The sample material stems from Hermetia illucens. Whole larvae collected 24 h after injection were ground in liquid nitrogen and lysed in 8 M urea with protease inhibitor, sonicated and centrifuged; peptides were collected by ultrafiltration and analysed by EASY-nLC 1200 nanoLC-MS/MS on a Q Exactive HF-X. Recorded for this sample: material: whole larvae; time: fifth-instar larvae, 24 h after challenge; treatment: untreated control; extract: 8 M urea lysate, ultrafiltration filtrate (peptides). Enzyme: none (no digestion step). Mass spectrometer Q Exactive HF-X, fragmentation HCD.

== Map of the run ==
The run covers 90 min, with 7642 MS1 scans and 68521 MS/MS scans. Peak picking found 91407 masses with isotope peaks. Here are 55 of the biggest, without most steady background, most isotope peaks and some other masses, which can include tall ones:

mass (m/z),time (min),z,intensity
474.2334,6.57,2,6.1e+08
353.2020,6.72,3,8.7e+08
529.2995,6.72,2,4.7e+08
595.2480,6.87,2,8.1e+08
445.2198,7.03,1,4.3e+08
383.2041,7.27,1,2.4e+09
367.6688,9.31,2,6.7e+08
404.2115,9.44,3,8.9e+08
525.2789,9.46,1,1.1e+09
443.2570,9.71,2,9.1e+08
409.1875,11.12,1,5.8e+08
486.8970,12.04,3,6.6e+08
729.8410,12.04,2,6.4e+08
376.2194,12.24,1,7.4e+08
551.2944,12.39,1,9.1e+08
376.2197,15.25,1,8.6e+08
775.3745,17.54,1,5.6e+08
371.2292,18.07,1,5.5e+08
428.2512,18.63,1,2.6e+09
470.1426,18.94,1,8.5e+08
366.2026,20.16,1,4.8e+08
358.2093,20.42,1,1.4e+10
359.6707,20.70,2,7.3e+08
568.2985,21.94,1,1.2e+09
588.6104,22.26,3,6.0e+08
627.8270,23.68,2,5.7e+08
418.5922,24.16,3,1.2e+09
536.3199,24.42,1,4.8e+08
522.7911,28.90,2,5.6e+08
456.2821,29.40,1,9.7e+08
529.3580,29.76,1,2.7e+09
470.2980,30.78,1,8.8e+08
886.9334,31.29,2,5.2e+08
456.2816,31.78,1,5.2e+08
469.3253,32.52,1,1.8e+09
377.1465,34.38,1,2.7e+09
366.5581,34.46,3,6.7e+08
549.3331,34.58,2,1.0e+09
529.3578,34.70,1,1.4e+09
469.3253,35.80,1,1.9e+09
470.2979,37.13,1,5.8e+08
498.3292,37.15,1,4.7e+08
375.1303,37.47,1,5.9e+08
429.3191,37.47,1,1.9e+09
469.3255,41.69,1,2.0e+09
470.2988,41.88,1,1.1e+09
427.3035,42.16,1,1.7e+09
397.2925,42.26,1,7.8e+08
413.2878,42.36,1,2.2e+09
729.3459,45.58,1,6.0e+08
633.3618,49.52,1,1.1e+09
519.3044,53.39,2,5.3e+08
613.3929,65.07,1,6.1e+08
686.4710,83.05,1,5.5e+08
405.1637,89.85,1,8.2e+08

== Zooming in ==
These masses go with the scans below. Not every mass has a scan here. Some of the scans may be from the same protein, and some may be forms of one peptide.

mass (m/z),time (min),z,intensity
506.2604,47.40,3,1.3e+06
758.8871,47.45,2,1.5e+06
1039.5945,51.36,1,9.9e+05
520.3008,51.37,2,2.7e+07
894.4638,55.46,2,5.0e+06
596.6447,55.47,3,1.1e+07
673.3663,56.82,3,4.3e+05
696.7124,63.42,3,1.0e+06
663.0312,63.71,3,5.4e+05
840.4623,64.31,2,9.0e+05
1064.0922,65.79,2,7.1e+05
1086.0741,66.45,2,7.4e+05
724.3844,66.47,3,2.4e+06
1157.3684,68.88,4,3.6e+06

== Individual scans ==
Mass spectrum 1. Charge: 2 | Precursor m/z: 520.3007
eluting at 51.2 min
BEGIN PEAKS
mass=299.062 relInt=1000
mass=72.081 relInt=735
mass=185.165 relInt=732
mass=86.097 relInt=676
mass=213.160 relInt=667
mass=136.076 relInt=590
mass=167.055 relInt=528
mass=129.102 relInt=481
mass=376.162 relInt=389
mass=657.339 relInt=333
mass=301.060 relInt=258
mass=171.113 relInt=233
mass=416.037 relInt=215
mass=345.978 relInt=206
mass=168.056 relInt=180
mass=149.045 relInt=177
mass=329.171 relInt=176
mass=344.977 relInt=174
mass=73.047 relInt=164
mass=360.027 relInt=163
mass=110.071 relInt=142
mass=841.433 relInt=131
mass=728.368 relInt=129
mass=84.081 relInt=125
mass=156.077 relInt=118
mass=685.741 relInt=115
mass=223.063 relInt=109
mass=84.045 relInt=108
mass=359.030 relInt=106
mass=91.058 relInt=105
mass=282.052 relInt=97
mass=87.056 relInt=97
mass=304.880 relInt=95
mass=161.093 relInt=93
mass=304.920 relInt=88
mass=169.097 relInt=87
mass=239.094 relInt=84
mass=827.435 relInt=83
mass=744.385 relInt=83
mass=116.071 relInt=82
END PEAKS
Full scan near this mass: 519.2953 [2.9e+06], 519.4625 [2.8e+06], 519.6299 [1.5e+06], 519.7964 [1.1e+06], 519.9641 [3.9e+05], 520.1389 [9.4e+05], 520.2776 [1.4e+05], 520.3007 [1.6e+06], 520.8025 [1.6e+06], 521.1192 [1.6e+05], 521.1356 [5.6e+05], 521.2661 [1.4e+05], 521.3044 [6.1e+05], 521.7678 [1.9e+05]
Leading candidate: VLVAPLAHGY
Probability correct: 0.90
Other contenders: n/a
From: Uncharacterized protein (HERILL_LOCUS4017, A0A7R8YQ07)
Annotated peaks:
* 376.16 = y3
* 657.34 = y6
* 329.17 = y6++
* 728.37 = y7
* 827.44 = y8
* 213.16 = b2
* 185.17 = a2
* 169.10 = int. AP
* 171.11 = int. VA
* 72.08 = imm. V
* 86.10 = imm. L/I
* 110.07 = imm. H
* 136.08 = imm. Y

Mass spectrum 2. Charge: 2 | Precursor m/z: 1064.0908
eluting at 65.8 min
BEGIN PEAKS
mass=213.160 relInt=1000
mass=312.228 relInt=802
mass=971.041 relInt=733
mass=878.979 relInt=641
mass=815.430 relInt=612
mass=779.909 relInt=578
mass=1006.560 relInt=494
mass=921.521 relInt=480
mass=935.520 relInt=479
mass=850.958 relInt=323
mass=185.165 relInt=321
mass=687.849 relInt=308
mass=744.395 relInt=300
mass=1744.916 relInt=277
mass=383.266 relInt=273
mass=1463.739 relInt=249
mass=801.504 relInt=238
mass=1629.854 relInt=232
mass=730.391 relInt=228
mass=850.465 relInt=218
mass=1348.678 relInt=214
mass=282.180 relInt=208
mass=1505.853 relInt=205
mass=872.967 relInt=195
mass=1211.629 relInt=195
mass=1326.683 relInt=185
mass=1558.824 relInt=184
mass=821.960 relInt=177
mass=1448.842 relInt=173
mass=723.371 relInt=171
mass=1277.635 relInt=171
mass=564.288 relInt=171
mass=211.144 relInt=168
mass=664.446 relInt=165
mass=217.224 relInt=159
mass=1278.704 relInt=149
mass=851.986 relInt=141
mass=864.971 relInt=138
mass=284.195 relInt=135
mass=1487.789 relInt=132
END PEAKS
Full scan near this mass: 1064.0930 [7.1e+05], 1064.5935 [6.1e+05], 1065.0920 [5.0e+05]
Compared with scan 1, this peptide measures about 1087.58 Da heavier. The peaks in common include that scan's b2. Moved by the same mass, divided by the ion's charge: that scan's y3 to 1463.74 (y16 here), y6 to 1744.92 (y19 here), y6++ to 872.97 (y19++ here).
Leading candidate: VLVAPLAHGYSGLGLGHGGIAAP
Probability correct: 0.99
Other contenders: n/a
From: Uncharacterized protein (HERILL_LOCUS4017, A0A7R8YQ07)
Annotated peaks:
* 1326.68 = y15
* 1463.74 = y16
* 1744.92 = y19
* 872.97 = y19++
* 213.16 = b2
* 312.23 = b3
* 383.27 = b4
* 664.45 = b7
* 801.50 = b8
* 1448.84 = b15
* 1505.85 = b16
* 821.96 = b17++
* 850.47 = b18++
* 878.98 = b19++
* 935.52 = b20++
* 971.04 = b21++
* 1006.56 = b22++
* 723.37 = y16-H2O++
* 1629.85 = y18-H2O
* 815.43 = y18-H2O++
* 185.17 = a2
* 211.14 = int. PL
* 282.18 = int. APL
* 284.20 = int. LVA

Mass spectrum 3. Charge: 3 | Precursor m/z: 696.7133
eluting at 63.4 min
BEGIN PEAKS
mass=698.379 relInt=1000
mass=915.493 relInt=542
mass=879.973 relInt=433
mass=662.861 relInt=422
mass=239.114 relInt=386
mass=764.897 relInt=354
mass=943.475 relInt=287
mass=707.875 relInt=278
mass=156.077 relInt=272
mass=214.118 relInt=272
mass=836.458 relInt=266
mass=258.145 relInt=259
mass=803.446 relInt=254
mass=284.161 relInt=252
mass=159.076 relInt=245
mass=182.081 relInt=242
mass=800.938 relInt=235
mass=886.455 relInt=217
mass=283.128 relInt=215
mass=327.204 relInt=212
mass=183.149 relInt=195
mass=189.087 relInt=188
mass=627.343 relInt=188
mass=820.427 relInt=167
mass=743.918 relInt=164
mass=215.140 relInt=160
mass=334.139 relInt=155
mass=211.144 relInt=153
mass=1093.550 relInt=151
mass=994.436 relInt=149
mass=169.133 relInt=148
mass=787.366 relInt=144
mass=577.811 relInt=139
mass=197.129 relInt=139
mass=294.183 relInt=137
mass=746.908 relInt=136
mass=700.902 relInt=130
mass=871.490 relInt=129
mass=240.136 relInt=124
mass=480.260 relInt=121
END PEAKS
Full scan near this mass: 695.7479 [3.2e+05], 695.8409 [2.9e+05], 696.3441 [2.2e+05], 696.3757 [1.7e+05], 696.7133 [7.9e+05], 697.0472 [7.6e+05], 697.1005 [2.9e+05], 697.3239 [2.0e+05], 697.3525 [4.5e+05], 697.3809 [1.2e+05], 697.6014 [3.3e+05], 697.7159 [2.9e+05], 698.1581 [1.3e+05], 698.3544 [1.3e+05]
Leading candidate: THGLAGPVLGGHGVAAPIISTY
Probability correct: 0.90
Other contenders: n/a
From: Uncharacterized protein (HERILL_LOCUS4017, A0A7R8YQ07)
Annotated peaks:
* 182.08 = y1
* 283.13 = y2
* 239.11 = b2
* 480.26 = b5
* 577.81 = b13++
* 627.34 = b14++
* 662.86 = b15++
* 698.38 = b16++
* 746.91 = b17++
* 803.45 = b18++
* 240.14 = int. AAP
* 327.20 = int. VLGG

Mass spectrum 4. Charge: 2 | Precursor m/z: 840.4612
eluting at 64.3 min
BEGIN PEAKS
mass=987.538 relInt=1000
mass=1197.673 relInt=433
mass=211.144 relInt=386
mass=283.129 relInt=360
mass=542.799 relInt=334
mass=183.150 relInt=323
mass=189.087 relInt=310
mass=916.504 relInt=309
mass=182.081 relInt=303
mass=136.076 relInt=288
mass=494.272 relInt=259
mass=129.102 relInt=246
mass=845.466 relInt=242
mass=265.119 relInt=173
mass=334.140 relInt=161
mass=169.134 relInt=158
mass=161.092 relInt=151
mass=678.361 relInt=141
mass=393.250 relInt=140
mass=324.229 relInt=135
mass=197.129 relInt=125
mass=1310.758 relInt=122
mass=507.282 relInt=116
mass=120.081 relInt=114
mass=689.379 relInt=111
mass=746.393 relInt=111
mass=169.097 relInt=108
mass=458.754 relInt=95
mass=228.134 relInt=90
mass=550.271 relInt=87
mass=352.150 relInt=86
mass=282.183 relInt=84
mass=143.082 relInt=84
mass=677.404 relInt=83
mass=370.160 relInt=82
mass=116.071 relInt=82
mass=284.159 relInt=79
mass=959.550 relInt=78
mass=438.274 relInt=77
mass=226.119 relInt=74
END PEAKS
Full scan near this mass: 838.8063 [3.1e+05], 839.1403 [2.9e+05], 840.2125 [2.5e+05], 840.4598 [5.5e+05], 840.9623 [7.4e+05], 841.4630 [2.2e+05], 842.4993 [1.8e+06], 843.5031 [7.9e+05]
Compared with scan 3, the neutral mass is about 408.21 Da lighter. The peaks in common include that scan's y1 and y2. Shifted by that mass, divided by the ion's charge: that scan's b15++ to 458.75 (b11++ here), b16++ to 494.27 (b12++ here), b17++ to 542.80 (b13++ here).
Leading candidate: AGPVLGGHGVAAPIISTY
Probability correct: 0.99
Other contenders: n/a
From: Uncharacterized protein (HERILL_LOCUS4017, A0A7R8YQ07)
Annotated peaks:
* 182.08 = y1
* 283.13 = y2
* 370.16 = y3
* 226.12 = b3
* 438.27 = b5
* 689.38 = b8
* 746.39 = b9
* 845.47 = b10
* 916.50 = b11
* 458.75 = b11++
* 987.54 = b12
* 494.27 = b12++
* 542.80 = b13++
* 1197.67 = b14
* 1310.76 = b15
* 265.12 = y2-H2O
* 352.15 = y3-H2O
* 959.55 = a12
* 143.08 = int. AA
* 161.09 = int. ST-CO
* 169.10 = int. AP
* 169.13 = int. PV-CO
* 183.15 = int. PI-CO
* 189.09 = int. ST
* 197.13 = int. PV
* 211.14 = int. PI
* 228.13 = int. LGG
* 282.18 = int. API
* 324.23 = int. PII
* 136.08 = imm. Y

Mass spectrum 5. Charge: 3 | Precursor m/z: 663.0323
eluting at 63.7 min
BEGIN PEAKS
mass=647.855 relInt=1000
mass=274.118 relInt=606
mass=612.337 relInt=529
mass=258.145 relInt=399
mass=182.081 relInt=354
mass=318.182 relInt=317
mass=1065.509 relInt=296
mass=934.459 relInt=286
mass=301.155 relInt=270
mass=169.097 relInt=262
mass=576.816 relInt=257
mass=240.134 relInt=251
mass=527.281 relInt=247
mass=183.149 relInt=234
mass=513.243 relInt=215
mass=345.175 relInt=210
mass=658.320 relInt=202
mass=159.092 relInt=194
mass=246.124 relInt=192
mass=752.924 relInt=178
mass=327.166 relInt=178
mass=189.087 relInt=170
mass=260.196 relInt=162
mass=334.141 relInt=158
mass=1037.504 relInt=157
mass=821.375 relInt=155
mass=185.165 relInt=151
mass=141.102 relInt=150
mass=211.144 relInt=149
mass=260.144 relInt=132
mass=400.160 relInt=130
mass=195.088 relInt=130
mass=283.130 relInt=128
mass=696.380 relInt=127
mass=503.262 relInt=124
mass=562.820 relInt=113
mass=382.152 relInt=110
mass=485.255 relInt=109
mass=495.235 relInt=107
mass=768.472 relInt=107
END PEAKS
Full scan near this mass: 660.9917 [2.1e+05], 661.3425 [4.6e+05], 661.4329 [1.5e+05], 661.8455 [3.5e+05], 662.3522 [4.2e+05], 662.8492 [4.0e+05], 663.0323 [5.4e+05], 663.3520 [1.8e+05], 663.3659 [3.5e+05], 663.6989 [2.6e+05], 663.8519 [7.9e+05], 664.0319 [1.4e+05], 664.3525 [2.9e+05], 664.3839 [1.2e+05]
Against scan 3, the neutral mass is about 101.04 Da lighter. Recurring here: scan 3's y1 and y2. Moved by the same mass, divided by the ion's charge: scan 3's b13++ to 527.28 (b12++ here), b14++ to 576.82 (b13++ here), b15++ to 612.34 (b14++ here), b16++ to 647.86 (b15++ here), b17++ to 696.38 (b16++ here).
Leading candidate: HGLAGPVLGGHGVAAPIISTY
Probability correct: 0.90
Other contenders: n/a
From: Uncharacterized protein (HERILL_LOCUS4017, A0A7R8YQ07)
Annotated peaks:
* 182.08 = y1
* 283.13 = y2
* 195.09 = b2
* 527.28 = b12++
* 576.82 = b13++
* 612.34 = b14++
* 647.86 = b15++
* 696.38 = b16++
* 752.92 = b17++
* 240.13 = int. AAP

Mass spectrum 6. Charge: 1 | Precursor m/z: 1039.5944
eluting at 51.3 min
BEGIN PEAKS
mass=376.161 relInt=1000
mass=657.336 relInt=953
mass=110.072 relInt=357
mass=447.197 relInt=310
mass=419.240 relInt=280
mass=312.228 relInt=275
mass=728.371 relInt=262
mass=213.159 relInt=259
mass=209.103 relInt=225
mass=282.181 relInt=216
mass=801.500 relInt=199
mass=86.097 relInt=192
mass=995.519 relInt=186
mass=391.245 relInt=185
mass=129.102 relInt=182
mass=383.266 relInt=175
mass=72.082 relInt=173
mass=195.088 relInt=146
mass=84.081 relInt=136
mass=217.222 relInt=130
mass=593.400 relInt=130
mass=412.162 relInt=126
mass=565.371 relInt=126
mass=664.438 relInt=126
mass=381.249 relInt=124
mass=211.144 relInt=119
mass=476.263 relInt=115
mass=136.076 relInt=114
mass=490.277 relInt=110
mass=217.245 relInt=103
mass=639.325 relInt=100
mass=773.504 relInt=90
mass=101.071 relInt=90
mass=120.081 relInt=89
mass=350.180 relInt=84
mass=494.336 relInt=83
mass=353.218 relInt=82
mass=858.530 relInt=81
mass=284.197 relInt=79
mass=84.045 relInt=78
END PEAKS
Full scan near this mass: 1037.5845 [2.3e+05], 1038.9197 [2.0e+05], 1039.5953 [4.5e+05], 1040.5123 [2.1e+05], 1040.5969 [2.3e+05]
Same neutral mass as scan 1, at another charge and at about the same time. Recurring here: that scan's b2, y3, y6 and y7.
Leading candidate: VLVAPLAHGY
Probability correct: 0.99
Other contenders: n/a
From: Uncharacterized protein (HERILL_LOCUS4017, A0A7R8YQ07)
Annotated peaks:
* 376.16 = y3
* 447.20 = y4
* 657.34 = y6
* 728.37 = y7
* 213.16 = b2
* 312.23 = b3
* 383.27 = b4
* 593.40 = b6
* 664.44 = b7
* 801.50 = b8
* 773.50 = a8
* 195.09 = int. HG
* 209.10 = int. AH
* 211.14 = int. PL
* 282.18 = int. APL
* 284.20 = int. LVA
* 353.22 = int. APLA
* 381.25 = int. LVAP
* 419.24 = int. PLAH
* 476.26 = int. PLAHG
* 72.08 = imm. V
* 86.10 = imm. L/I
* 110.07 = imm. H
* 136.08 = imm. Y

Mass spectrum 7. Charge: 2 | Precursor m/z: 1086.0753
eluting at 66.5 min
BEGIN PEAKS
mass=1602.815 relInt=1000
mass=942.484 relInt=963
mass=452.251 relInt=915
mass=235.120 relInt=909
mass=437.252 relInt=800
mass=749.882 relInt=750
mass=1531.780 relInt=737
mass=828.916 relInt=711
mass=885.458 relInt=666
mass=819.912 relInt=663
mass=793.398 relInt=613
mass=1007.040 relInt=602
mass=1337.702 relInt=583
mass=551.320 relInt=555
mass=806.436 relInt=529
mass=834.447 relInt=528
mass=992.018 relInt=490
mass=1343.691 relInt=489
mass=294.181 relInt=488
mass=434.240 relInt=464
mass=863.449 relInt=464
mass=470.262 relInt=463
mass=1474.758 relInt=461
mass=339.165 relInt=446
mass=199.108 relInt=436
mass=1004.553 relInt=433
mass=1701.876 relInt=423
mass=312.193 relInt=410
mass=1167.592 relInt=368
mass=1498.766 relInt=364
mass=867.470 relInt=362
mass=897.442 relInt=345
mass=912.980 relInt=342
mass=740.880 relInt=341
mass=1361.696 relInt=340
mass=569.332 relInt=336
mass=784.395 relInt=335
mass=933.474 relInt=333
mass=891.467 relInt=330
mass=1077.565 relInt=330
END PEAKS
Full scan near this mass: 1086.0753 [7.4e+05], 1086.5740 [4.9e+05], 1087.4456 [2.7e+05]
Leading candidate: SAPTLVAGHGLGGWGHSALGGVGL
Probability correct: 0.99
Other contenders: n/a
From: Uncharacterized protein (HERILL_LOCUS4017, A0A7R8YQ07)
Annotated peaks:
* 867.47 = y10
* 1167.59 = y13
* 1337.70 = y15
* 1474.76 = y16
* 1531.78 = y17
* 1602.82 = y18
* 1701.88 = y19
* 1007.04 = y22++
* 470.26 = b5
* 569.33 = b6
* 834.45 = b9
* 891.47 = b10
* 1004.55 = b11
* 1361.70 = b15
* 1498.77 = b16
* 749.88 = b16++
* 793.40 = b17++
* 828.92 = b18++
* 885.46 = b19++
* 942.48 = b21++
* 992.02 = b22++
* 339.17 = b4-H2O
* 452.25 = b5-H2O
* 551.32 = b6-H2O
* 1343.69 = b15-H2O
* 740.88 = b16-H2O++
* 784.40 = b17-H2O++
* 819.91 = b18-H2O++
* 933.47 = b21-H2O++
* 1077.57 = p-NH3++
* 199.11 = int. PT
* 294.18 = int. PTL-H2O
* 312.19 = int. PTL

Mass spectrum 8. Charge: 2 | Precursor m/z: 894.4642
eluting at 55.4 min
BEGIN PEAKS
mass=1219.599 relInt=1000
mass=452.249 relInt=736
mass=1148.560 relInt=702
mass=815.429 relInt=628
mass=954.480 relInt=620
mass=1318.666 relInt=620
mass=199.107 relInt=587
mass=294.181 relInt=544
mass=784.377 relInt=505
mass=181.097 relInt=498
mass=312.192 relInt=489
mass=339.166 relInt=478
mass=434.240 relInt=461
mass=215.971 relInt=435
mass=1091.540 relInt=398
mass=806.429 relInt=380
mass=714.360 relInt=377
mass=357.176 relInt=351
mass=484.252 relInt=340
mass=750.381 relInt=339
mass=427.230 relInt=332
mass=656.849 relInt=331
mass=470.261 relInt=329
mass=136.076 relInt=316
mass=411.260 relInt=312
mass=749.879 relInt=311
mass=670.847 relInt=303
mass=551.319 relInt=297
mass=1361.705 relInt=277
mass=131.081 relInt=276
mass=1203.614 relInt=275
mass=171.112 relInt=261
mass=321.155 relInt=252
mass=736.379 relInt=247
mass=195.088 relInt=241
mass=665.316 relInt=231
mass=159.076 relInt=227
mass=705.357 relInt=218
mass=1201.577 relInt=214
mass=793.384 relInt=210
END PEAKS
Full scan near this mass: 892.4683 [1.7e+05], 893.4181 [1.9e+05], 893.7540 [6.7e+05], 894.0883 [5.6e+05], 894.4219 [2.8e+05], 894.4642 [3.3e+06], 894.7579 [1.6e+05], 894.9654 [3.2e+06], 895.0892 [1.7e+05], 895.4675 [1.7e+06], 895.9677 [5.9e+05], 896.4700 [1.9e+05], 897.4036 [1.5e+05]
Compared with scan 7, this peptide measures about 383.22 Da lighter. Recurring here: that scan's b5, b15 and b16++. Moved by the same mass: that scan's y10 to 484.25 (y5 here), y13 to 784.38 (y8 here), y15 to 954.48 (y10 here), y16 to 1091.54 (y11 here), y17 to 1148.56 (y12 here).
Leading candidate: SAPTLVAGHGLGGWGHSAL
Probability correct: 0.99
Other contenders: n/a
From: Uncharacterized protein (HERILL_LOCUS4017, A0A7R8YQ07)
Annotated peaks:
* 427.23 = y4
* 484.25 = y5
* 784.38 = y8
* 954.48 = y10
* 1091.54 = y11
* 1148.56 = y12
* 1219.60 = y13
* 1318.67 = y14
* 815.43 = y17++
* 159.08 = b2
* 357.18 = b4
* 470.26 = b5
* 1361.71 = b15
* 749.88 = b16++
* 1201.58 = y13-H2O
* 806.43 = y17-H2O++
* 339.17 = b4-H2O
* 452.25 = b5-H2O
* 551.32 = b6-H2O
* 131.08 = a2
* 171.11 = int. VA
* 181.10 = int. PT-H2O
* 195.09 = int. GH
* 199.11 = int. PT
* 294.18 = int. PTL-H2O
* 312.19 = int. PTL
* 411.26 = int. PTLV
* 750.38 = b16++ isotope

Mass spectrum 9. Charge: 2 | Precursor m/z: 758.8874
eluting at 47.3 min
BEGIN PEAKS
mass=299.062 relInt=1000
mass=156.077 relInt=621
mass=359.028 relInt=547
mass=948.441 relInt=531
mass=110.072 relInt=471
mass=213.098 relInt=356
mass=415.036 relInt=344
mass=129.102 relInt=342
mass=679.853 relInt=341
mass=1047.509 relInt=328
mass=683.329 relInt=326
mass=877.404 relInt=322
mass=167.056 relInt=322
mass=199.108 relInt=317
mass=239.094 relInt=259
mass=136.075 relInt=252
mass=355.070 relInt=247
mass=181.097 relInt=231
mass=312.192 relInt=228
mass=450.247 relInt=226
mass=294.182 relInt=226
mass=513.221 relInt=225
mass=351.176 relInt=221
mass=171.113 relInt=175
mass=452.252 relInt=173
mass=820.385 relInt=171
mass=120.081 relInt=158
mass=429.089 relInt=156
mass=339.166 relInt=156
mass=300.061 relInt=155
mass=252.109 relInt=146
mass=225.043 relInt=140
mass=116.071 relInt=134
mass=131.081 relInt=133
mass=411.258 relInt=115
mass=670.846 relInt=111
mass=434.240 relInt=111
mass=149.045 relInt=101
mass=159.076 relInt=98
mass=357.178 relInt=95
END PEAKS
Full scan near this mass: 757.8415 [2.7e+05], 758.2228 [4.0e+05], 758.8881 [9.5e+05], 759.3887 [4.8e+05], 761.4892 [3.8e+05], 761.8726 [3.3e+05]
Against scan 8, the neutral mass is about 271.15 Da lighter. Shared peaks include that scan's b2 and b4. Shifted by that mass: scan 8's y4 to 156.08 (y1 here), y5 to 213.10 (y2 here), y8 to 513.22 (y5 here), y10 to 683.33 (y7 here), y11 to 820.39 (y8 here).
Leading candidate: SAPTLVAGHGLGGWGH
Probability correct: 0.99
Other contenders: n/a
From: Uncharacterized protein (HERILL_LOCUS4017, A0A7R8YQ07)
Annotated peaks:
* 156.08 = y1
* 213.10 = y2
* 513.22 = y5
* 683.33 = y7
* 820.39 = y8
* 877.40 = y9
* 948.44 = y10
* 1047.51 = y11
* 679.85 = y14++
* 159.08 = b2
* 357.18 = b4
* 670.85 = y14-H2O++
* 339.17 = b4-H2O
* 452.25 = b5-H2O
* 131.08 = a2
* 171.11 = int. VA
* 181.10 = int. PT-H2O
* 199.11 = int. PT
* 252.11 = int. GHG
* 294.18 = int. PTL-H2O
* 312.19 = int. PTL
* 411.26 = int. PTLV
* 110.07 = imm. H

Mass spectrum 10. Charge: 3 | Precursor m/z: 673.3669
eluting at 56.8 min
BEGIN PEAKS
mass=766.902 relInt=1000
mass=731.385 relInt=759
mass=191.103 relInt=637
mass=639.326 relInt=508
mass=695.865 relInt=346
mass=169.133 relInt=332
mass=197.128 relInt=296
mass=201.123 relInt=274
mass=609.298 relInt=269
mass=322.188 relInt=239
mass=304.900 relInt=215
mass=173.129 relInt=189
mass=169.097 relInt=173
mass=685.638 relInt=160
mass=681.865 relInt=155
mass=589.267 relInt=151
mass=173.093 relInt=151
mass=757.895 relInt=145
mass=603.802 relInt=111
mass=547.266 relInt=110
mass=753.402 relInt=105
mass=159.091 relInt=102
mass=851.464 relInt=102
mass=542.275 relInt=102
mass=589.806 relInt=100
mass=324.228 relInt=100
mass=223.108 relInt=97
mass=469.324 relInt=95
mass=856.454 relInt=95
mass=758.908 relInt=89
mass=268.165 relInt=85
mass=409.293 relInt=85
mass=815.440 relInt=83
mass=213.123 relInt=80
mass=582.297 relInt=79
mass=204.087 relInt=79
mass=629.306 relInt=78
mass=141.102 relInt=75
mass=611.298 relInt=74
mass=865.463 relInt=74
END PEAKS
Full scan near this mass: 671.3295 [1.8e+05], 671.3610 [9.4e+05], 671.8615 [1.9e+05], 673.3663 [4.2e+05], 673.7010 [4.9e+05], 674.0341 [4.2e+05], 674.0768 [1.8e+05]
Leading candidate: LAHGYSGLGLGHGGIAAPVVTA
Probability correct: 0.90
Other contenders: n/a
From: Uncharacterized protein (HERILL_LOCUS4017, A0A7R8YQ07)
Annotated peaks:
* 191.10 = y2
* 322.19 = b3
* 542.28 = b5
* 629.31 = b6
* 582.30 = b12++
* 639.33 = b14++
* 695.87 = b15++
* 731.39 = b16++
* 766.90 = b17++
* 815.44 = b18++
* 173.09 = y2-H2O
* 611.30 = b6-H2O
* 757.90 = b17-H2O++
* 141.10 = int. AP-CO
* 169.10 = int. AP
* 169.13 = int. PV-CO
* 173.13 = int. VT-CO
* 197.13 = int. PV
* 201.12 = int. VT
* 268.17 = int. APV

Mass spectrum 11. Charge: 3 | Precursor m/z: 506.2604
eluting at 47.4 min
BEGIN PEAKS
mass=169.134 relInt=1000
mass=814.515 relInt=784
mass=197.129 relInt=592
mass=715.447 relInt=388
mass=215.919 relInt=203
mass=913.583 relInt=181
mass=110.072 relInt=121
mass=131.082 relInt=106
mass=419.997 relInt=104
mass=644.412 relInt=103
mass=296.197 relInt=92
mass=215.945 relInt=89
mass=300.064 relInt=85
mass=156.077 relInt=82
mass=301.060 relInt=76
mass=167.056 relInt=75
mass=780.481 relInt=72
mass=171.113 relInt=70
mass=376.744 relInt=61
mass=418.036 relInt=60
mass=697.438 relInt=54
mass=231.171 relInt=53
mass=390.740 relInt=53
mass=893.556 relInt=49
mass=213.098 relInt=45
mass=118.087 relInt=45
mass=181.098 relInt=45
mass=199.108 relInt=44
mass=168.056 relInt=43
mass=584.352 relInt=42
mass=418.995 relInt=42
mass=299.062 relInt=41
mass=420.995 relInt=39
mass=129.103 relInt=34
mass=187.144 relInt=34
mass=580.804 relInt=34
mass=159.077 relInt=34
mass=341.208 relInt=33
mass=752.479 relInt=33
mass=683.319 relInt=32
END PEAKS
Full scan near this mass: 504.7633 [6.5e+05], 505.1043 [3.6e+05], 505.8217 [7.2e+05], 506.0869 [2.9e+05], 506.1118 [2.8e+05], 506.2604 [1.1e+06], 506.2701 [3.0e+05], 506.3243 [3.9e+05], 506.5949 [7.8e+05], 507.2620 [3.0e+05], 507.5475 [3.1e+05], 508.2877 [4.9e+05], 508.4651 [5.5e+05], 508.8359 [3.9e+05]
The same neutral mass as scan 9, at another charge and at about the same time. Shared peaks include that scan's b2, y1 and y2.
Leading candidate: SAPTLVAGHGLGGWGH
Probability correct: 0.90
Other contenders: n/a
From: Uncharacterized protein (HERILL_LOCUS4017, A0A7R8YQ07)
Annotated peaks:
* 156.08 = y1
* 213.10 = y2
* 580.80 = y12++
* 159.08 = b2
* 131.08 = a2
* 110.07 = imm. H

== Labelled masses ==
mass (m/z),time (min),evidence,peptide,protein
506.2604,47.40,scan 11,SAPTLVAGHGLGGWGH,Uncharacterized protein (A0A7R8YQ07)
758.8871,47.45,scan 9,SAPTLVAGHGLGGWGH,Uncharacterized protein (A0A7R8YQ07)
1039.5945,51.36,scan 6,VLVAPLAHGY,Uncharacterized protein (A0A7R8YQ07)
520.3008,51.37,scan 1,VLVAPLAHGY,Uncharacterized protein (A0A7R8YQ07)
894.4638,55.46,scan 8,SAPTLVAGHGLGGWGHSAL,Uncharacterized protein (A0A7R8YQ07)
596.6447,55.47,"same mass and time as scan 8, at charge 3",SAPTLVAGHGLGGWGHSAL,Uncharacterized protein (A0A7R8YQ07)
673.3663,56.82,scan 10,LAHGYSGLGLGHGGIAAPVVTA,Uncharacterized protein (A0A7R8YQ07)
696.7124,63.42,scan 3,THGLAGPVLGGHGVAAPIISTY,Uncharacterized protein (A0A7R8YQ07)
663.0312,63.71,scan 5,HGLAGPVLGGHGVAAPIISTY,Uncharacterized protein (A0A7R8YQ07)
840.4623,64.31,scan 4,AGPVLGGHGVAAPIISTY,Uncharacterized protein (A0A7R8YQ07)
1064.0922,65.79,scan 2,VLVAPLAHGYSGLGLGHGGIAAP,Uncharacterized protein (A0A7R8YQ07)
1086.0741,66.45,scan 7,SAPTLVAGHGLGGWGHSALGGVGL,Uncharacterized protein (A0A7R8YQ07)
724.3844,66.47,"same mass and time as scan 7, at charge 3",SAPTLVAGHGLGGWGHSALGGVGL,Uncharacterized protein (A0A7R8YQ07)
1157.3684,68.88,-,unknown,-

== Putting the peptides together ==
- Scans 1, 2, 3, 4, 5, 6, 7, 8, 9, 10 and 11: 9 peptides of Uncharacterized protein (HERILL_LOCUS4017, A0A7R8YQ07). These scans cover residues 17-43 and 49-94 of its 101 residues.